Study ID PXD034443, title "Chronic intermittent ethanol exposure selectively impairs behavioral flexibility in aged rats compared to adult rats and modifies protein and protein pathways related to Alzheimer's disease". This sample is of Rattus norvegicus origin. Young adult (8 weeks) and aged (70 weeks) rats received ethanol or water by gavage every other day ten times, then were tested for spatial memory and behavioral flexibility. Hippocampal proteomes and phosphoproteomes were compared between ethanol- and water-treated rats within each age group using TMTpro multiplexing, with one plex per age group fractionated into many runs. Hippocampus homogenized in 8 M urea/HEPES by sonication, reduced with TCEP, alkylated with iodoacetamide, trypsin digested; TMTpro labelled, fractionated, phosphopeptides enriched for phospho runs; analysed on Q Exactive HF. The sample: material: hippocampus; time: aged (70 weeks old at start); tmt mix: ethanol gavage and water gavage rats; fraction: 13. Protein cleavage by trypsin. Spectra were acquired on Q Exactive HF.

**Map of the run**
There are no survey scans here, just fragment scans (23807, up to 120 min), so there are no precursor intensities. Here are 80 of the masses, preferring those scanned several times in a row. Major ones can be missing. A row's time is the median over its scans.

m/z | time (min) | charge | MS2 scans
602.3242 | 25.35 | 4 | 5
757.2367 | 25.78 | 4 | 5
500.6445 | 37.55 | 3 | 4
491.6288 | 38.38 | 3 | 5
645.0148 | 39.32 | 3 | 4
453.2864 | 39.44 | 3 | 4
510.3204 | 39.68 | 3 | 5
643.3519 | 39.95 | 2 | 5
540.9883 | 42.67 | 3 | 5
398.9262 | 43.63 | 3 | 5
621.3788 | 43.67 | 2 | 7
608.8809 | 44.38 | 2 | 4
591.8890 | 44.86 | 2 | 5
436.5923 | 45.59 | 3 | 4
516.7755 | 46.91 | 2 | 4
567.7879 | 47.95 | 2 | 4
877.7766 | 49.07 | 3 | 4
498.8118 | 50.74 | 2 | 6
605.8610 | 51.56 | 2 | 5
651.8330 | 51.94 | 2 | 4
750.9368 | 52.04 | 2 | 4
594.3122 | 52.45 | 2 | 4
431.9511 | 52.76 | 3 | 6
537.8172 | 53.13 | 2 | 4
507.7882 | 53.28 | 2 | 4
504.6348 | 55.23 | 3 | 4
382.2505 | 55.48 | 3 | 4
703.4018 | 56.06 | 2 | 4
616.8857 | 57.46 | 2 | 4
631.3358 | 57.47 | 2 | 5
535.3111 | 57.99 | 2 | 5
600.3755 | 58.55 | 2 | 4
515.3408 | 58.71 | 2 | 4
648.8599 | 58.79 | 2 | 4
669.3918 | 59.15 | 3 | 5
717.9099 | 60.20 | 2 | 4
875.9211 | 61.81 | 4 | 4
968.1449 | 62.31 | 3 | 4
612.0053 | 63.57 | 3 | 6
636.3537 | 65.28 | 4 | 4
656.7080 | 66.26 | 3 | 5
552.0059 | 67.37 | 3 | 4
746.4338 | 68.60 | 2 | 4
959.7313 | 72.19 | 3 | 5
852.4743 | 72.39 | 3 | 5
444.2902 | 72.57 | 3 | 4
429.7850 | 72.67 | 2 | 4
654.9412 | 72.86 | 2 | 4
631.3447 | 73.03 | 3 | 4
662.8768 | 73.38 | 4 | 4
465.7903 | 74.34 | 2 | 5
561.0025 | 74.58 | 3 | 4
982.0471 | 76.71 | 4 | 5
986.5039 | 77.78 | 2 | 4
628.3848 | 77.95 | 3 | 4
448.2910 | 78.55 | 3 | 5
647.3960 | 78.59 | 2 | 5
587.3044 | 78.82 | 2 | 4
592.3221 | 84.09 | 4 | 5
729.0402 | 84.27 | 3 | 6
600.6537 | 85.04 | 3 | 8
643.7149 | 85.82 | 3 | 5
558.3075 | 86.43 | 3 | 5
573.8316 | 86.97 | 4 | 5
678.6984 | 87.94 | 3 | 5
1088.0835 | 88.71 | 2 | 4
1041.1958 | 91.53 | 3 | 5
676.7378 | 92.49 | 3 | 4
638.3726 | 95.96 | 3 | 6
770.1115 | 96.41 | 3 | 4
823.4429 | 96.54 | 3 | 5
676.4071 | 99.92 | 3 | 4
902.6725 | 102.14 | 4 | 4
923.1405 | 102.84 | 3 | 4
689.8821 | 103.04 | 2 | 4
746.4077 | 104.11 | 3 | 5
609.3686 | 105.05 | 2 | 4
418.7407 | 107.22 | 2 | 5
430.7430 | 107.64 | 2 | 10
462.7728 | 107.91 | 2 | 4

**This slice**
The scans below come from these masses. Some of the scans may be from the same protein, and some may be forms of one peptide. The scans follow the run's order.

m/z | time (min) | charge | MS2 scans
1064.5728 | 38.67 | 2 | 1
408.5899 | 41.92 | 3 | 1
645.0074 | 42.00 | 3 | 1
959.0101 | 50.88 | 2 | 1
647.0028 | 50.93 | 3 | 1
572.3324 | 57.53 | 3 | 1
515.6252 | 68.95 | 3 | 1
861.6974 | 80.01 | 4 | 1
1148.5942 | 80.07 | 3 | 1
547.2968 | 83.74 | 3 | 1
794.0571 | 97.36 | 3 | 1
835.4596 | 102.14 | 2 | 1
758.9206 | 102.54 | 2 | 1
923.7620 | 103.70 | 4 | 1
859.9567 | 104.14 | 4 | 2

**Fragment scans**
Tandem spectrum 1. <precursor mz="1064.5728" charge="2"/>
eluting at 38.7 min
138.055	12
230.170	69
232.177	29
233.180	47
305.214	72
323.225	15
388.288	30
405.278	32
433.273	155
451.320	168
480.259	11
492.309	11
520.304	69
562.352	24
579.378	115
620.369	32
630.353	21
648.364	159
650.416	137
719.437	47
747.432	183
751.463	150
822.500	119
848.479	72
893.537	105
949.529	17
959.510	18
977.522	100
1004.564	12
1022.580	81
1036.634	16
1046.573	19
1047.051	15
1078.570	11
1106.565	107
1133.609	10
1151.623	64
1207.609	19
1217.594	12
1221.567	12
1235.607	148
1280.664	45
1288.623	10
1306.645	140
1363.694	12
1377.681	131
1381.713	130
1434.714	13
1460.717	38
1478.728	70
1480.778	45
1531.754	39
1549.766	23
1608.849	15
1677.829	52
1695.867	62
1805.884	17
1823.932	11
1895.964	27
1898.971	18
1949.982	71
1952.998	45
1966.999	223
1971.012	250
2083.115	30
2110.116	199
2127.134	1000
Top candidate: (tmtpro)-QSQVTEEEAATAQK(tmtpro)
Chance of being right: 0.99
Protein: A-kinase anchor protein 12 (Akap12, Q5QD51)
Fragment matches: {"305.21": "cleaved tag", "405.28": "a1", "433.27": "b1", "451.32": "y1", "492.31": "a2", "520.30": "b2", "562.35": "y2-NH3", "579.38": "y2", "620.37": "a3", "630.35": "b3-H2O", "648.36": "b3", "650.42": "y3", "719.44": "a4", "747.43": "b4", "751.46": "y4", "822.50": "y5", "848.48": "b5", "893.54": "y6", "949.53": "a6", "959.51": "b6-H2O", "977.52": "b6", "1004.56": "y7-H2O", "1022.58": "y7", "1078.57": "a7", "1106.57": "b7", "1133.61": "y8-H2O", "1151.62": "y8", "1207.61": "a8", "1217.59": "b8-H2O", "1235.61": "b8", "1280.66": "y9", "1288.62": "b9-H2O", "1306.65": "b9", "1363.69": "y10-H2O", "1377.68": "b10", "1381.71": "y10", "1460.72": "b11-H2O", "1478.73": "b11", "1480.78": "y11", "1531.75": "b12-H2O", "1549.77": "b12", "1608.85": "y12", "1677.83": "b13", "1695.87": "y13"}

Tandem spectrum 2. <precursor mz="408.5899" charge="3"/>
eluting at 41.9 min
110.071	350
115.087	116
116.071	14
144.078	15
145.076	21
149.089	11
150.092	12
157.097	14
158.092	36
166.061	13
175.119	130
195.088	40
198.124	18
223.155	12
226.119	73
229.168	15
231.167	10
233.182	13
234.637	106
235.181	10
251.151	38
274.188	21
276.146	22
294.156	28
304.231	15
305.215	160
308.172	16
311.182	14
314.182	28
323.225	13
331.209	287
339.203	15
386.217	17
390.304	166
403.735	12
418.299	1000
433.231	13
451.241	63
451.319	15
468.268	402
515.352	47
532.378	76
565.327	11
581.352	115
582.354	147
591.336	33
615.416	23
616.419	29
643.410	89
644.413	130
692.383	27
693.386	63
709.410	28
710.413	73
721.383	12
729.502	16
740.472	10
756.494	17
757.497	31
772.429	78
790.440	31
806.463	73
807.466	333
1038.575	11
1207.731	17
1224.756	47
Top candidate: (tmtpro)-LPQLHGVR
Chance of being right: 0.99
Protein: ORM1-like protein 3 (Ormdl3, Q6QI25)
Fragment matches: {"110.07": "imm(H)", "157.10": "internal GV", "158.09": "y1-NH3", "175.12": "y1", "195.09": "internal HG", "198.12": "internal PQ-CO", "223.16": "internal LH-CO", "226.12": "internal PQ", "234.64": "y4^2+", "251.15": "internal LH", "274.19": "y2", "294.16": "internal HGV", "305.22": "cleaved tag", "308.17": "internal LHG", "314.18": "y3-NH3", "331.21": "y3", "339.20": "internal PQL", "390.30": "a1", "403.74": "y7^2+", "418.30": "b1", "451.24": "y4-NH3", "468.27": "y4", "515.35": "b2", "581.35": "y5", "615.42": "a3", "643.41": "b3", "692.38": "y6-NH3", "709.41": "y6", "756.49": "b4", "806.46": "y7"}

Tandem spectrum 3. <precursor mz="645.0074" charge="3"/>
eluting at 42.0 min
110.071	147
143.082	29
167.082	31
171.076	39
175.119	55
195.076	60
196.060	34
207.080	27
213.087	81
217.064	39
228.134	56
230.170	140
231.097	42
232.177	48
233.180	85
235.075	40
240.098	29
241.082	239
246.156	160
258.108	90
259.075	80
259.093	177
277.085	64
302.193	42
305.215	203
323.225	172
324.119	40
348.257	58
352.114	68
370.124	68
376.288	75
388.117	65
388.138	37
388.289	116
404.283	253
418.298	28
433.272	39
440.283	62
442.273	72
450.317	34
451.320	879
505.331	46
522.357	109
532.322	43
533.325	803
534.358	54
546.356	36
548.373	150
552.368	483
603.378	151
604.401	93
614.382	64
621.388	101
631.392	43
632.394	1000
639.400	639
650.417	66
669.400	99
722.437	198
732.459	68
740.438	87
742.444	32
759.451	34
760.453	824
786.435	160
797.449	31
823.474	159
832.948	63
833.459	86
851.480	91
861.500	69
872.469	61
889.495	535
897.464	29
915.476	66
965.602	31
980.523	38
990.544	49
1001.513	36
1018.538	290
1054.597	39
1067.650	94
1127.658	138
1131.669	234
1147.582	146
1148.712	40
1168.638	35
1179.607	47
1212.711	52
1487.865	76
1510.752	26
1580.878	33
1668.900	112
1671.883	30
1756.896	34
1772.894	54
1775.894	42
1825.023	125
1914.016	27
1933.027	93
Top candidate: (tmtpro)-VEVQEEEM(ox)STK(tmtpro)
Chance of being right: 0.99
Protein: A-kinase anchor protein 12 (Akap12, Q5QD51)
Fragment matches: {"207.08": "internal M(ox)S-CO", "217.06": "internal M(ox)S-H2O", "228.13": "internal VQ", "231.10": "internal EE-CO", "235.08": "internal M(ox)S", "240.10": "internal QE-H2O", "241.08": "internal EE-H2O", "258.11": "internal QE", "259.08": "internal EM(ox)-H2O", "259.09": "internal EE", "277.09": "internal EM(ox)", "305.22": "cleaved tag", "370.12": "internal EEE-H2O", "376.29": "a1", "388.14": "internal EEE", "404.28": "b1", "451.32": "y1", "505.33": "a2", "533.33": "b2", "534.36": "y2-H2O", "552.37": "y2", "604.40": "a3", "614.38": "b3-H2O", "621.39": "y3-H2O", "632.39": "b3", "639.40": "y3", "722.44": "y4-CH4SO", "732.46": "a4", "742.44": "b4-H2O", "760.45": "b4", "786.44": "y4", "851.48": "y5-CH4SO", "861.50": "a5", "872.47": "b5-NH3", "889.50": "b5", "897.46": "y5-H2O", "915.48": "y5", "980.52": "y6-CH4SO", "990.54": "a6", "1001.51": "b6-NH3", "1018.54": "b6", "1147.58": "b7"}

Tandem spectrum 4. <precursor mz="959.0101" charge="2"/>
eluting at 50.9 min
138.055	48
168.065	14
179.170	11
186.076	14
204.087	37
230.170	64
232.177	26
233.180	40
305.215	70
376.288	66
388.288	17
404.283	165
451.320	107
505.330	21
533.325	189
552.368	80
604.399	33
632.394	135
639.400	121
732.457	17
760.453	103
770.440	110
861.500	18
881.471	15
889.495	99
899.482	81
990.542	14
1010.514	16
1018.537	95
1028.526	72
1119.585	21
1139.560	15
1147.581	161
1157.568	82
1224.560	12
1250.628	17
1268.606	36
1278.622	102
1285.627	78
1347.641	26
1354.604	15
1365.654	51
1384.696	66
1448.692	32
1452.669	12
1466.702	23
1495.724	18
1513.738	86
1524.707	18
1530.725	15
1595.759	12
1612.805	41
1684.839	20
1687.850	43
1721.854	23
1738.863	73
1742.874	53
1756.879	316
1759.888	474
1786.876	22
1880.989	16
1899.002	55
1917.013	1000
Against scan 3, the neutral mass is about 15.99 Da lighter. Recurring here: that scan's b3, b4, b5, b6, b7, y1, y2 and y3. Shifted by that mass: scan 3's y4 to 770.44, y5 to 899.48.
Top candidate: (tmtpro)-VEVQEEEMSTK(tmtpro)
Chance of being right: 0.99
Protein: A-kinase anchor protein 12 (Akap12, Q5QD51)
Fragment matches: {"305.22": "cleaved tag", "376.29": "a1", "404.28": "b1", "451.32": "y1", "505.33": "a2", "533.33": "b2", "552.37": "y2", "604.40": "a3", "632.39": "b3", "639.40": "y3", "732.46": "a4", "760.45": "b4", "770.44": "y4", "861.50": "a5", "881.47": "y5-H2O", "889.50": "b5", "899.48": "y5", "990.54": "a6", "1010.51": "y6-H2O", "1018.54": "b6", "1028.53": "y6", "1119.59": "a7", "1139.56": "y7-H2O", "1147.58": "b7", "1157.57": "y7", "1250.63": "a8", "1268.61": "y8-NH3", "1278.62": "b8", "1285.63": "y8", "1347.64": "b9-H2O", "1365.65": "b9", "1384.70": "y9", "1448.69": "b10-H2O", "1466.70": "b10", "1495.72": "y10-H2O", "1513.74": "y10", "1917.01": "precursor"}

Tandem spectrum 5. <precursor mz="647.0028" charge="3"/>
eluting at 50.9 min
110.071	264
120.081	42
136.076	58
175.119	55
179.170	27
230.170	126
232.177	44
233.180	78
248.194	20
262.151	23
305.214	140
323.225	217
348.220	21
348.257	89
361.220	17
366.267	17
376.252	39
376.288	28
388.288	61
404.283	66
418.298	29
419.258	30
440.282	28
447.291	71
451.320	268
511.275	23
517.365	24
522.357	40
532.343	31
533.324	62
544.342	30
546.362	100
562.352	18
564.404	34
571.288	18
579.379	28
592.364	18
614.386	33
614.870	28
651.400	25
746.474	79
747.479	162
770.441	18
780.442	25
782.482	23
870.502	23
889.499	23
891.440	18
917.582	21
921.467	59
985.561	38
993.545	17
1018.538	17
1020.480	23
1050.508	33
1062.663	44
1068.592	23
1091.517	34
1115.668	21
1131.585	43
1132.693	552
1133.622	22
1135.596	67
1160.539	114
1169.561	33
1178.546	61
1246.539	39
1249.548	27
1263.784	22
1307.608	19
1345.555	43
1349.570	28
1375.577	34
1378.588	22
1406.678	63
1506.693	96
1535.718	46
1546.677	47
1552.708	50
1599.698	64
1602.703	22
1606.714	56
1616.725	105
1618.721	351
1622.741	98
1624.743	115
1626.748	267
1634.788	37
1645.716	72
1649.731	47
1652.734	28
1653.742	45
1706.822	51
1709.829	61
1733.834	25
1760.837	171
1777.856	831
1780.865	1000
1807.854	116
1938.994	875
Top candidate: (tmtpro)-VEVQEEEMSTK(tmtpro), carrying a sodium ion in place of a proton (+21.982 Da) at an undetermined site
Chance of being right: 0.40
Protein: A-kinase anchor protein 12 (Akap12, Q5QD51), if the peptide is right
Fragment matches: {"305.21": "cleaved tag", "376.29": "a1", "404.28": "b1", "451.32": "y1", "533.32": "b2", "614.39": "b3-H2O", "770.44": "y4", "889.50": "b5", "921.47": "y5", "1018.54": "b6", "1050.51": "y6", "1169.56": "b7", "1307.61": "y8", "1406.68": "y9", "1535.72": "y10", "1938.99": "precursor"}

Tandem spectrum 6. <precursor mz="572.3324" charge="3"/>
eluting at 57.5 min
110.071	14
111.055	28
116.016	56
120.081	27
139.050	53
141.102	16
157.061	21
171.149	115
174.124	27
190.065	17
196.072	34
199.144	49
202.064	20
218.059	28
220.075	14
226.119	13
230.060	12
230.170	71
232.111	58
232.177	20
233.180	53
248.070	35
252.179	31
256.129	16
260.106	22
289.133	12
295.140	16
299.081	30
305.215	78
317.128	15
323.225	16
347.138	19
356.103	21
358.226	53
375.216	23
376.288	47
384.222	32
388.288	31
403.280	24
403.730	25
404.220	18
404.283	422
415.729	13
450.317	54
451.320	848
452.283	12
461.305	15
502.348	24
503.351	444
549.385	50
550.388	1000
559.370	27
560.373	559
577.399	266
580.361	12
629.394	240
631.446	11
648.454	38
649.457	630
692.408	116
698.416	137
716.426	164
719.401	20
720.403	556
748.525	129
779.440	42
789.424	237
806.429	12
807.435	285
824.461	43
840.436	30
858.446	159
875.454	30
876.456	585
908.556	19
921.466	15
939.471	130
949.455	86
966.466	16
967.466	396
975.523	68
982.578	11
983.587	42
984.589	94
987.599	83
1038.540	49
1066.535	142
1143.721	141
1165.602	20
Top candidate: (tmtpro)-VVGC(cam)SC(cam)VVVK(tmtpro)
Chance of being right: 0.99
Protein: Small ribosomal subunit protein eS12 (Rps12, P63324)
Fragment matches: {"171.15": "internal VV-CO", "190.07": "internal GC(cam)-CO", "199.14": "internal VV", "218.06": "internal GC(cam)", "220.08": "internal C(cam)S-CO", "230.06": "internal C(cam)S-H2O", "232.11": "internal C(cam)V-CO", "248.07": "internal C(cam)S", "260.11": "internal C(cam)V", "305.22": "cleaved tag", "317.13": "internal VGC(cam)", "347.14": "internal SC(cam)V", "376.29": "a1", "404.28": "b1", "451.32": "y1", "503.35": "b2", "550.39": "y2", "560.37": "b3", "631.45": "y3-H2O", "649.46": "y3", "692.41": "a4", "720.40": "b4", "748.53": "y4", "779.44": "a5", "789.42": "b5-H2O", "807.44": "b5", "908.56": "y5", "939.47": "a6", "949.46": "b6-H2O", "967.47": "b6", "1038.54": "a7", "1066.54": "b7", "1165.60": "b8"}

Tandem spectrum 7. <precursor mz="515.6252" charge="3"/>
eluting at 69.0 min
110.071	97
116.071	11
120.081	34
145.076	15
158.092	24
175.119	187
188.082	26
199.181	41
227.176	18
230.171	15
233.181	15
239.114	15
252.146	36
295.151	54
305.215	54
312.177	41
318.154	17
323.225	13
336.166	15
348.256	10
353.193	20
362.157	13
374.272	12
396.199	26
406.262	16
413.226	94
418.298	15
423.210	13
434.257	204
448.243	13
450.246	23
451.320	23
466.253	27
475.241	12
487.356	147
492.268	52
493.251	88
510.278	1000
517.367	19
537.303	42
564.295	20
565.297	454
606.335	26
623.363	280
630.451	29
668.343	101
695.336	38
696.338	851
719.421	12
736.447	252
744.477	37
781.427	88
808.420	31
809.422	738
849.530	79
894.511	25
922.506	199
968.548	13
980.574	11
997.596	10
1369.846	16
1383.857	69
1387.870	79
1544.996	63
Top candidate: (tmtpro)-EMMLLLPTHR
Chance of being right: 0.99
Protein: Dedicator of cyto-kinesis 3 (Dock3, F1M4N6)
Fragment matches: {"110.07": "imm(H)", "158.09": "y1-NH3", "175.12": "y1", "199.18": "internal LL-CO", "227.18": "internal LL", "239.11": "internal TH", "295.15": "y2-NH3", "305.22": "cleaved tag", "312.18": "y2", "318.15": "internal PTH-H2O", "336.17": "internal PTH", "396.20": "y3-NH3", "406.26": "a1", "413.23": "y3", "434.26": "b1", "492.27": "y4-H2O", "493.25": "y4-NH3", "510.28": "y4", "537.30": "a2", "565.30": "b2", "606.34": "y5-NH3", "623.36": "y5", "668.34": "a3", "696.34": "b3", "719.42": "y6-NH3", "736.45": "y6", "781.43": "a4", "809.42": "b4", "849.53": "y7", "894.51": "a5", "922.51": "b5", "980.57": "y8"}

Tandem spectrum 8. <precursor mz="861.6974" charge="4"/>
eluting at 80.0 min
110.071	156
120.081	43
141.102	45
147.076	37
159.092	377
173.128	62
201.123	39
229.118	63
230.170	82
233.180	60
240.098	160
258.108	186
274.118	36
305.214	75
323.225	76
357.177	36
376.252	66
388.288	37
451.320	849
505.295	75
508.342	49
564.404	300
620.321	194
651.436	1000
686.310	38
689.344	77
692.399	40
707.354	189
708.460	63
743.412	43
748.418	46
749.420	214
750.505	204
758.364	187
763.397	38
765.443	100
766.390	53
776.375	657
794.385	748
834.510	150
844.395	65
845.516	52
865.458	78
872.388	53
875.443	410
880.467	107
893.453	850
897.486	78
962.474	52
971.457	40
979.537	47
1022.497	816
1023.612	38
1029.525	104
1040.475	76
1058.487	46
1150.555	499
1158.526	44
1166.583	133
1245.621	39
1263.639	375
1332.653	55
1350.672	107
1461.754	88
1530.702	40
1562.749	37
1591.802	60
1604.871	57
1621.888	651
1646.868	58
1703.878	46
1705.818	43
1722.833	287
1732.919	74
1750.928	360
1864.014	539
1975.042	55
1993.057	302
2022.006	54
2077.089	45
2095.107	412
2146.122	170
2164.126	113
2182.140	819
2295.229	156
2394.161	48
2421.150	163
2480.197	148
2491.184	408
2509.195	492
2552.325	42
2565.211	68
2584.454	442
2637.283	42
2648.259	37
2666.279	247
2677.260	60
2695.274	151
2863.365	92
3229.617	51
Top candidate: (tmtpro)-AEDSSVEQLSTEIEPSREESWVSIK(tmtpro)
Chance of being right: 0.99
Protein: A-kinase anchor protein 12 (Akap12, Q5QD51)
Fragment matches: {"159.09": "imm(W)", "173.13": "internal LS-CO", "201.12": "internal LS", "229.12": "internal VE", "240.10": "internal EQ-H2O", "258.11": "internal EQ", "274.12": "internal SW", "305.21": "cleaved tag", "357.18": "internal VEQ", "376.25": "b1", "451.32": "y1", "505.30": "b2", "564.40": "y2", "620.32": "b3", "651.44": "y3", "686.31": "internal PSREES", "689.34": "b4-H2O", "707.35": "b4", "750.51": "y4", "766.39": "a5", "776.38": "b5-H2O", "794.39": "b5", "865.46": "a6", "875.44": "b6-H2O", "893.45": "b6", "1022.50": "b7", "1023.61": "y6", "1150.56": "b8", "1245.62": "b9-H2O", "1263.64": "b9", "1332.65": "b10-H2O", "1350.67": "b10", "1562.75": "b12-H2O", "1604.87": "y11-NH3", "1621.89": "y11", "1732.92": "y12-H2O", "1750.93": "y12", "1864.01": "y13", "1975.04": "y14-H2O", "1993.06": "y14", "2077.09": "y15-NH3", "2164.13": "y16-NH3", "2421.15": "b19", "2491.18": "b20-NH3", "2677.26": "b21-NH3", "2863.37": "b23-NH3"}

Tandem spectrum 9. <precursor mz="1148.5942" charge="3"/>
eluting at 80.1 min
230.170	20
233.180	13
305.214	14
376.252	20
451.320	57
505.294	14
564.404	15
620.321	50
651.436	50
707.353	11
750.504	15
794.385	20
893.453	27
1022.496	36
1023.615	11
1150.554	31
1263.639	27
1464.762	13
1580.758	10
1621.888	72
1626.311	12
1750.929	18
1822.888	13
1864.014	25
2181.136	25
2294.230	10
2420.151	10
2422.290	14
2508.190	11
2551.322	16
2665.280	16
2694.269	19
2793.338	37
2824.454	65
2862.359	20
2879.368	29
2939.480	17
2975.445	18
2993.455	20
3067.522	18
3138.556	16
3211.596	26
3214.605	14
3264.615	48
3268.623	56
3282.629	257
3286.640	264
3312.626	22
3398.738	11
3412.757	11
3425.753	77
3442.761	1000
The same neutral mass as scan 8, at another charge and at about the same time. The peaks in common include that scan's y1, y2, y3, y4, y6, y11, y12 and y13.
Top candidate: (tmtpro)-AEDSSVEQLSTEIEPSREESWVSIK(tmtpro)
Chance of being right: 0.99
Protein: A-kinase anchor protein 12 (Akap12, Q5QD51)
Fragment matches: {"305.21": "cleaved tag", "376.25": "b1", "451.32": "y1", "505.29": "b2", "564.40": "y2", "620.32": "b3", "651.44": "y3", "707.35": "b4", "750.50": "y4", "794.39": "b5", "893.45": "b6", "1022.50": "b7", "1023.62": "y6", "1150.55": "b8", "1263.64": "b9", "1580.76": "b12", "1621.89": "y11", "1750.93": "y12", "1822.89": "b14", "1864.01": "y13", "2181.14": "y16", "2294.23": "y17", "2422.29": "y18", "2508.19": "b20", "2551.32": "y19", "2694.27": "b21", "2793.34": "b22", "2824.45": "y22", "2862.36": "b23-H2O", "2939.48": "y23", "2975.45": "b24-H2O", "2993.46": "b24"}

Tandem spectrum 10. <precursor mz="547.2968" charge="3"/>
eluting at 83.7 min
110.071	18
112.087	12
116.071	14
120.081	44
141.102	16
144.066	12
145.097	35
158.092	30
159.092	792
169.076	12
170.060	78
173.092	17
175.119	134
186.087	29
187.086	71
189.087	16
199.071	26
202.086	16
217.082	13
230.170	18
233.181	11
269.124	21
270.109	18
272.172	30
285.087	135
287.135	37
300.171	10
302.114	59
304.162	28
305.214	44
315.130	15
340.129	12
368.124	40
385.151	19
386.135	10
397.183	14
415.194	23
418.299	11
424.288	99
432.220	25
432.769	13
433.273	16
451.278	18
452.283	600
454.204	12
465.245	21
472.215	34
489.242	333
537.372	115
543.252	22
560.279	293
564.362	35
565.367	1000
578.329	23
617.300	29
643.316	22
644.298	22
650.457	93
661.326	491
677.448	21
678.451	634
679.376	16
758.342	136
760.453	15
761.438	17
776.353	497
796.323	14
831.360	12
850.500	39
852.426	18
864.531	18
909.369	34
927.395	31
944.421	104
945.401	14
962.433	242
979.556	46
Top candidate: (tmtpro)-FLIWDTAGQER
Chance of being right: 0.99
Protein: Ras-related protein Rab-31 (Rab31, Q6GQP4)
Fragment matches: {"112.09": "imm(R-NH3)", "120.08": "imm(F)", "145.10": "internal TA-CO", "158.09": "y1-NH3", "159.09": "imm(W)", "173.09": "internal TA", "175.12": "y1", "186.09": "internal GQ", "189.09": "internal DT-CO", "199.07": "internal DT-H2O", "217.08": "internal DT", "287.14": "y2-NH3", "300.17": "internal IW", "302.11": "internal WD", "304.16": "y2", "305.21": "cleaved tag", "315.13": "internal GQE", "415.19": "y3-NH3", "424.29": "a1", "432.22": "y3", "452.28": "b1", "472.22": "y4-NH3", "489.24": "y4", "537.37": "a2", "543.25": "y5-NH3", "560.28": "y5", "565.37": "b2", "643.32": "y6-H2O", "644.30": "y6-NH3", "650.46": "a3", "661.33": "y6", "678.45": "b3", "758.34": "y7-H2O", "776.35": "y7", "864.53": "b4", "944.42": "y8-H2O", "945.40": "y8-NH3", "962.43": "y8", "979.56": "b5"}

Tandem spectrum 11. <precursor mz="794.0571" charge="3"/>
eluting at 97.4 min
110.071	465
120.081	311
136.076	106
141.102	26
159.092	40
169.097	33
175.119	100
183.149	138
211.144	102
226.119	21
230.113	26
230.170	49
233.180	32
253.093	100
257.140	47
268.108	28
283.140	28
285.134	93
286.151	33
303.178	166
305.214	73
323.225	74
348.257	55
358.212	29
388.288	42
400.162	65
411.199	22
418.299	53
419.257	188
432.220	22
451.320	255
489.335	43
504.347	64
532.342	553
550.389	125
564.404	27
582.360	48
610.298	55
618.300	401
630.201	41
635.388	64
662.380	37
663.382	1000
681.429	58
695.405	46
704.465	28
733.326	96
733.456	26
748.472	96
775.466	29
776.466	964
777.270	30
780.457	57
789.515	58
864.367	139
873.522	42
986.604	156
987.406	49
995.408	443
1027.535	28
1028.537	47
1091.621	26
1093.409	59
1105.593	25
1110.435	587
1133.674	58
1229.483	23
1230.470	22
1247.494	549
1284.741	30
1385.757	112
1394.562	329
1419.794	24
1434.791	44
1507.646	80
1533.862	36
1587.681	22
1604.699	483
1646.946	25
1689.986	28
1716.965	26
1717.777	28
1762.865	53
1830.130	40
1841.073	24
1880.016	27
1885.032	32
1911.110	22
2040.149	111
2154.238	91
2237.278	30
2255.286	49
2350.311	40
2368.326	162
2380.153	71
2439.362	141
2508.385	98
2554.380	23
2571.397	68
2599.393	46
Top candidate: (tmtpro)-NIMIPIFHDMMDWEQR
Chance of being right: 0.99
Protein: Dedicator of cyto-kinesis 3 (Dock3, F1M4N6)
Fragment matches: {"110.07": "imm(H)", "120.08": "imm(F)", "159.09": "imm(W)", "175.12": "y1", "183.15": "internal IP-CO", "211.14": "internal IP", "253.09": "internal HD", "257.14": "internal FH-CO", "285.13": "internal FH", "286.15": "y2-NH3", "303.18": "y2", "305.21": "cleaved tag", "358.21": "internal PIF", "400.16": "internal FHD", "419.26": "b1", "432.22": "y3", "504.35": "a2", "532.34": "b2", "610.30": "internal PIFHD", "618.30": "y4", "635.39": "a3", "663.38": "b3", "733.33": "y5", "748.47": "a4", "776.47": "b4", "864.37": "y6", "873.52": "b5", "986.60": "b6", "995.41": "y7", "1093.41": "y8-NH3", "1110.44": "y8", "1133.67": "b7", "1229.48": "y9-H2O", "1230.47": "y9-NH3", "1247.49": "y9", "1385.76": "b9", "1394.56": "y10", "1507.65": "y11", "1587.68": "y12-NH3", "1604.70": "y12", "1717.78": "y13", "1762.87": "b12", "2380.15": "precursor"}

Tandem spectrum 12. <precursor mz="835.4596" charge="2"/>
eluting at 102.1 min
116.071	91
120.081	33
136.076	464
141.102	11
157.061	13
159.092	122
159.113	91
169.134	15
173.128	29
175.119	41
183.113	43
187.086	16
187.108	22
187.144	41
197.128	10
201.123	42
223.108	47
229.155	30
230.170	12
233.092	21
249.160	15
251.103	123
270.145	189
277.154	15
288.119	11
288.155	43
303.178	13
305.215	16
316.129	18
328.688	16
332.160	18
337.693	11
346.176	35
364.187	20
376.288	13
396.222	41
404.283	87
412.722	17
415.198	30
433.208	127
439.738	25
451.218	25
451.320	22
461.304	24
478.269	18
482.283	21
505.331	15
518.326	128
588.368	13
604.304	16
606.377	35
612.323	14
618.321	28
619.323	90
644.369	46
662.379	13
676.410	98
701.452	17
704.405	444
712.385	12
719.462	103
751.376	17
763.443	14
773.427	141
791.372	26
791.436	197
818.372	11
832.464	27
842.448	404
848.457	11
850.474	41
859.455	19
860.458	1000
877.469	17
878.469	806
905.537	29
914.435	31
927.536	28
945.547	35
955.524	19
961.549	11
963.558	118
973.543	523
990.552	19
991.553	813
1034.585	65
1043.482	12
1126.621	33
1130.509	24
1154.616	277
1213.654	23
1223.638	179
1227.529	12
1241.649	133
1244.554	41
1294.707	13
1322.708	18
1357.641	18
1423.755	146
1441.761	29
Top candidate: (tmtpro)-VGGWSSIYSVTIP
Chance of being right: 0.99
Protein: Septin-8 (Septin8, B0BNF1)
Fragment matches: {"116.07": "y1", "136.08": "imm(Y)", "159.09": "imm(W)", "159.11": "internal SV-CO", "173.13": "internal SI-CO", "183.11": "internal SI-H2O", "187.11": "internal SV", "201.12": "internal SI", "223.11": "internal YS-CO", "229.16": "y2", "233.09": "internal YS-H2O", "249.16": "internal IY-CO", "251.10": "internal YS", "270.15": "internal SSI-H2O", "277.15": "internal IY", "288.16": "internal SSI", "305.22": "cleaved tag", "346.18": "internal SIY-H2O", "364.19": "internal SIY", "376.29": "a1", "404.28": "b1", "451.22": "internal SSIY", "461.30": "b2", "518.33": "b3", "676.41": "a4", "704.41": "b4", "763.44": "a5", "773.43": "b5-H2O", "791.44": "b5", "850.47": "a6", "860.46": "b6-H2O", "878.47": "b6", "963.56": "a7", "973.54": "b7-H2O", "991.55": "b7", "1126.62": "a8", "1154.62": "b8", "1213.65": "a9", "1223.64": "b9-H2O", "1241.65": "b9", "1322.71": "b10-H2O", "1423.76": "b11-H2O", "1441.76": "b11"}

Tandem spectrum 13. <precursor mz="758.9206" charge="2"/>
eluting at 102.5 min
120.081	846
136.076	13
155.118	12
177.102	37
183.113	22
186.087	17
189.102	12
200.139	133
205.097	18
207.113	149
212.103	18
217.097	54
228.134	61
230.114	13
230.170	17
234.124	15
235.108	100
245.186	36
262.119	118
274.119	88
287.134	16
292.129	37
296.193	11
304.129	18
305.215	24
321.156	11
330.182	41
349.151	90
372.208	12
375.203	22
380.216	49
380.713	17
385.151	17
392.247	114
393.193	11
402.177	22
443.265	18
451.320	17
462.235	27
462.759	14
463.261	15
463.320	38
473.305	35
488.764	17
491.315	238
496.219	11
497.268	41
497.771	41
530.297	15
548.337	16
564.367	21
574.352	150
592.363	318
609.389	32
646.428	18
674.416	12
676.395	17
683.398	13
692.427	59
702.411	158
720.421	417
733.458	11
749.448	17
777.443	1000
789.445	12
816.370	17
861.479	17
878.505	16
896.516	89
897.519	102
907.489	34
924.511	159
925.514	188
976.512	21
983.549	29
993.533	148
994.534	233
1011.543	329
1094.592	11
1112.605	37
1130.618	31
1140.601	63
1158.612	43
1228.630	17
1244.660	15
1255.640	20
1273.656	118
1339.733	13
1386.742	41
Top candidate: (tmtpro)-SVTQGFSFNIL
Chance of being right: 0.99
Protein: Septin-8 (Septin8, B0BNF1)
Fragment matches: {"120.08": "imm(F)", "177.10": "internal GF-CO", "186.09": "internal QG", "200.14": "internal NI-CO", "205.10": "internal GF", "207.11": "internal FS-CO", "212.10": "internal TQ-H2O", "217.10": "internal FS-H2O", "228.13": "internal NI", "230.11": "internal TQ", "234.12": "internal FN-CO", "235.11": "internal FS", "245.19": "y2", "262.12": "internal FN", "274.12": "internal GFS-H2O", "287.13": "internal TQG", "292.13": "internal GFS", "305.22": "cleaved tag", "349.15": "internal SFN", "375.20": "internal FNI", "392.25": "b1", "462.24": "internal SFNI", "463.32": "a2", "473.31": "b2-H2O", "491.32": "b2", "496.22": "internal FSFN", "564.37": "a3", "574.35": "b3-H2O", "592.36": "b3", "692.43": "a4", "702.41": "b4-H2O", "720.42": "b4", "749.45": "a5", "777.44": "b5", "896.52": "a6", "897.52": "a6 M+1", "907.49": "b6-NH3", "924.51": "b6", "983.55": "a7", "993.53": "b7-H2O", "1011.54": "b7", "1130.62": "a8", "1140.60": "b8-H2O", "1158.61": "b8"}

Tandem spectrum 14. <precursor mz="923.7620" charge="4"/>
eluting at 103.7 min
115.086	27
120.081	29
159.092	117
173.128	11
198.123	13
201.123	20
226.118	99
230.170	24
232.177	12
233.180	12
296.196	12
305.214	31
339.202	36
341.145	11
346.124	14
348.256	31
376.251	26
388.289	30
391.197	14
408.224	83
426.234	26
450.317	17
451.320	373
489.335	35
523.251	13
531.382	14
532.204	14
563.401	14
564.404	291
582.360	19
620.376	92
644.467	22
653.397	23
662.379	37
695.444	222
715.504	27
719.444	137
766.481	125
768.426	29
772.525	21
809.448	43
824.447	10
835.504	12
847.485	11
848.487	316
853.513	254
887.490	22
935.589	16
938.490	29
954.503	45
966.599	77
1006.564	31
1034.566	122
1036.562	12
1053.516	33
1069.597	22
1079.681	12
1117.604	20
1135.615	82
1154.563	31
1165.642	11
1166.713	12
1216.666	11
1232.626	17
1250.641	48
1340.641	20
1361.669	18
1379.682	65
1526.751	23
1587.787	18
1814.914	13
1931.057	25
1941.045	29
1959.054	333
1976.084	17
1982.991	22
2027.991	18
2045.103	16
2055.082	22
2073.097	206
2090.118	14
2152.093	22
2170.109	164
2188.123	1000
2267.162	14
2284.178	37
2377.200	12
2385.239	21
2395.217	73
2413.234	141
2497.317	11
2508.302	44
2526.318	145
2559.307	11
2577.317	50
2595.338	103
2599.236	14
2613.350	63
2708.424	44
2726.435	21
Top candidate: (tmtpro)-ALMVEWTDEFK(tmtpro)NDPQLSLISAMIK(tmtpro)
Chance of being right: 0.99
Protein: RCG55706 (Stam, A0A0G2K9W6)
Fragment matches: {"120.08": "imm(F)", "159.09": "imm(W)", "173.13": "internal LS-CO", "198.12": "internal PQ-CO", "201.12": "internal LS", "226.12": "internal PQ", "305.21": "cleaved tag", "339.20": "internal PQL", "341.15": "internal DPQ", "346.12": "internal TDE", "348.26": "a1", "376.25": "b1", "426.23": "internal PQLS", "451.32": "y1", "489.34": "b2", "532.20": "internal EWTD", "564.40": "y2", "620.38": "b3", "662.38": "internal K(tmtpro)ND", "695.44": "y3", "719.44": "b4", "766.48": "y4", "809.45": "internal FK(tmtpro)ND", "824.45": "internal DEFK(tmtpro)", "835.50": "y5-H2O", "848.49": "b5", "853.51": "y5", "966.60": "y6", "1034.57": "b6", "1079.68": "y7", "1117.60": "b7-H2O", "1135.62": "b7", "1166.71": "y8", "1232.63": "b8-H2O", "1250.64": "b8", "1361.67": "b9-H2O", "1379.68": "b9", "1526.75": "b10", "1931.06": "a11", "1941.05": "b11-H2O", "1959.05": "b11", "2045.10": "a12", "2055.08": "b12-H2O", "2073.10": "b12", "2170.11": "b13-H2O", "2188.12": "b13", "2267.16": "b14-H2O", "2385.24": "a15", "2395.22": "b15-H2O", "2413.23": "b15", "2508.30": "b16-H2O", "2526.32": "b16", "2595.34": "b17-H2O", "2613.35": "b17", "2708.42": "b18-H2O", "2726.44": "b18"}
Probable co-eluting peptide: (tmtpro)-LLLAGYDDFNC(cam)NIWDAMK(tmtpro) [z=3] - b2 531.38, y2 582.36, b3 644.47, y3 653.40, b4 715.50, y4 768.43, b5 772.53, b6 935.59, y5 954.50, b8 1165.64

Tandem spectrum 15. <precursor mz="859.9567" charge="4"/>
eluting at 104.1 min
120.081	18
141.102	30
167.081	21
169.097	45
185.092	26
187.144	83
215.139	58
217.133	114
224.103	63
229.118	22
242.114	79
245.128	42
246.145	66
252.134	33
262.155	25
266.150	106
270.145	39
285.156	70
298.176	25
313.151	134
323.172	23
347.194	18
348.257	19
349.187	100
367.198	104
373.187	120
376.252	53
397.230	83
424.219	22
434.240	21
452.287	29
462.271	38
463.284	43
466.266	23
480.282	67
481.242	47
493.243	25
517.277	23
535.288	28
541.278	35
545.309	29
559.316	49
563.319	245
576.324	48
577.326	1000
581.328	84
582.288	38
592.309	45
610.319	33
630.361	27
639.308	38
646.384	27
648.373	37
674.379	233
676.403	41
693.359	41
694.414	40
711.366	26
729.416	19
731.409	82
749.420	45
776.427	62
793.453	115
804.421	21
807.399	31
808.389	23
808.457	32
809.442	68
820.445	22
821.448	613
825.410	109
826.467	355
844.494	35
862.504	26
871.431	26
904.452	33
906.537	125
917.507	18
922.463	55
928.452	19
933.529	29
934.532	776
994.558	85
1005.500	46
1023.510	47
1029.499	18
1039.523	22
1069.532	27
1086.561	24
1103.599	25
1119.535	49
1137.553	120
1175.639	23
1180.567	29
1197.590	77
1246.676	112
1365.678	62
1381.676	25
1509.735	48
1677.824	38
Top candidate: (tmtpro)-ASNPFLPSGAPATGPSVTNPFQPAPPATLTLN
Chance of being right: 0.90
Protein: Epsin-1 (Epn1, O88339)
Fragment matches: {"120.08": "imm(F)", "141.10": "internal AP-CO", "167.08": "internal PS-H2O", "169.10": "internal AP", "185.09": "internal PS", "187.14": "internal TL-CO", "215.14": "internal TL", "217.13": "internal PF-CO", "224.10": "internal PSG-H2O", "229.12": "y2-NH3", "242.11": "internal PSG", "245.13": "internal PF", "246.15": "y2", "252.13": "internal PAT-H2O", "266.15": "internal PAP", "270.15": "internal PAT", "298.18": "internal LPS", "313.15": "internal TNP", "347.19": "y3", "348.26": "a1", "367.20": "internal PPAT", "373.19": "internal PFQ", "376.25": "b1", "424.22": "internal PATGP", "434.24": "internal PAPPA", "463.28": "b2", "480.28": "internal PPATL", "481.24": "internal PSGAPA", "535.29": "internal PAPPAT", "541.28": "internal PFQPA", "559.32": "b3-H2O", "577.33": "b3", "581.33": "internal PPATLT", "646.38": "a4", "674.38": "b4", "729.42": "y7", "793.45": "a5", "804.42": "b5-NH3", "808.46": "y8-H2O", "809.44": "y8-NH3", "821.45": "b5", "826.47": "y8", "906.54": "a6", "917.51": "b6-NH3", "934.53": "b6", "994.56": "y10", "1175.64": "b9", "1246.68": "b10"}

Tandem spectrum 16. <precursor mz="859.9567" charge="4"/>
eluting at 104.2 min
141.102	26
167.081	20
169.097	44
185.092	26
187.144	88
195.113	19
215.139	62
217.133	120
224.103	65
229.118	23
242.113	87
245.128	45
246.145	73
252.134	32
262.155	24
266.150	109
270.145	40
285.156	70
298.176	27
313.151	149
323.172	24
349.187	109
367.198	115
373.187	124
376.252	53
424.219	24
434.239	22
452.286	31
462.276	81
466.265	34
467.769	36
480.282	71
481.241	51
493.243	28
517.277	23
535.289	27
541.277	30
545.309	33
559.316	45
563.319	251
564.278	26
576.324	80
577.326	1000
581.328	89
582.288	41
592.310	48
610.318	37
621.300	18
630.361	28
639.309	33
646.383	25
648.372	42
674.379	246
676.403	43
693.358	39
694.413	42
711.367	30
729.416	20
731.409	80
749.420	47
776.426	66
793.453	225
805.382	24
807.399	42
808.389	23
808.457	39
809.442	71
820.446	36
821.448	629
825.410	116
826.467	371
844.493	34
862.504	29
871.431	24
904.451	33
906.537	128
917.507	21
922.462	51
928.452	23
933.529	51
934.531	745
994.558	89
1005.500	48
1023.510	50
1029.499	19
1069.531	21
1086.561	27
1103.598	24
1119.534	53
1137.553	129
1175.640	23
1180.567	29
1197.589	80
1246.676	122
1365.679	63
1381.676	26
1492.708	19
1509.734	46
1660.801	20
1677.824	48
Same precursor as scan 15 and at about the same time. Shared peaks include scan 15's b5, b6, b9, b10, y2, y7, y8 and y10.
Top candidate: (tmtpro)-ASNPFLPSGAPATGPSVTNPFQPAPPATLTLN
Chance of being right: 0.90
Protein: Epsin-1 (Epn1, O88339)
Fragment matches: {"141.10": "internal AP-CO", "167.08": "internal PS-H2O", "169.10": "internal AP", "185.09": "internal PS", "187.14": "internal TL-CO", "195.11": "internal PP", "215.14": "internal TL", "217.13": "internal PF-CO", "224.10": "internal PSG-H2O", "229.12": "y2-NH3", "242.11": "internal PSG", "245.13": "internal PF", "246.15": "y2", "252.13": "internal PAT-H2O", "266.15": "internal PAP", "270.15": "internal PAT", "298.18": "internal LPS", "313.15": "internal TNP", "367.20": "internal PPAT", "373.19": "internal PFQ", "376.25": "b1", "424.22": "internal PATGP", "434.24": "internal PAPPA", "480.28": "internal PPATL", "481.24": "internal PSGAPA", "535.29": "internal PAPPAT", "541.28": "internal PFQPA", "559.32": "b3-H2O", "577.33": "b3", "581.33": "internal PPATLT", "646.38": "a4", "674.38": "b4", "729.42": "y7", "793.45": "a5", "808.46": "y8-H2O", "809.44": "y8-NH3", "821.45": "b5", "826.47": "y8", "906.54": "a6", "917.51": "b6-NH3", "934.53": "b6", "994.56": "y10", "1175.64": "b9", "1246.68": "b10"}

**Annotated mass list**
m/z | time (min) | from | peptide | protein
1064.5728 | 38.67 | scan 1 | (tmtpro)-QSQVTEEEAATAQK(tmtpro) | Akap12
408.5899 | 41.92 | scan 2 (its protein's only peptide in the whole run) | (tmtpro)-LPQLHGVR | Ormdl3 (rests on one peptide)
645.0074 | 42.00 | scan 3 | (tmtpro)-VEVQEEEM(ox)STK(tmtpro) | Akap12
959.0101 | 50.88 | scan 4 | (tmtpro)-VEVQEEEMSTK(tmtpro) | Akap12
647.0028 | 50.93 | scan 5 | (tmtpro)-VEVQEEEMSTK(tmtpro) plus a sodium ion in place of a proton (+21.982 Da), site not determined (only a guess) | Akap12, if the peptide is right
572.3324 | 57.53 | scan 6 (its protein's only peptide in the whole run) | (tmtpro)-VVGC(cam)SC(cam)VVVK(tmtpro) | Rps12 (rests on one peptide)
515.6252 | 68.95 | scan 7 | (tmtpro)-EMMLLLPTHR | Dock3
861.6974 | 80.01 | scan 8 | (tmtpro)-AEDSSVEQLSTEIEPSREESWVSIK(tmtpro) | Akap12
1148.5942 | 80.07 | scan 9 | (tmtpro)-AEDSSVEQLSTEIEPSREESWVSIK(tmtpro) | Akap12
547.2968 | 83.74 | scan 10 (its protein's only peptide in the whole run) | (tmtpro)-FLIWDTAGQER | Rab31 (rests on one peptide)
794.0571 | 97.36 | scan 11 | (tmtpro)-NIMIPIFHDMMDWEQR | Dock3
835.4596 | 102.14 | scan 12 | (tmtpro)-VGGWSSIYSVTIP | Septin8
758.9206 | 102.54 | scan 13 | (tmtpro)-SVTQGFSFNIL | Septin8
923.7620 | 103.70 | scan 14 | (tmtpro)-ALMVEWTDEFK(tmtpro)NDPQLSLISAMIK(tmtpro) | Stam
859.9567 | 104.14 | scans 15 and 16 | (tmtpro)-ASNPFLPSGAPATGPSVTNPFQPAPPATLTLN | Epn1

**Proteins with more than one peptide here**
- Scans 1, 3, 4, 8 and 9: 3 peptides of A-kinase anchor protein 12 (Akap12, Q5QD51). These scans cover residues 767-791, 1173-1186 and 1654-1664 of its 1687 residues. Scan 5 may belong here too.
- Scans 7 and 11: 2 peptides of Dedicator of cyto-kinesis 3 (Dock3, F1M4N6). These scans cover residues 1112-1127 and 1778-1787 of its 2071 residues.
- Scans 12 and 13: 2 peptides of Septin-8 (Septin8, B0BNF1). These scans cover residues 38-48 and 430-442 of its 442 residues.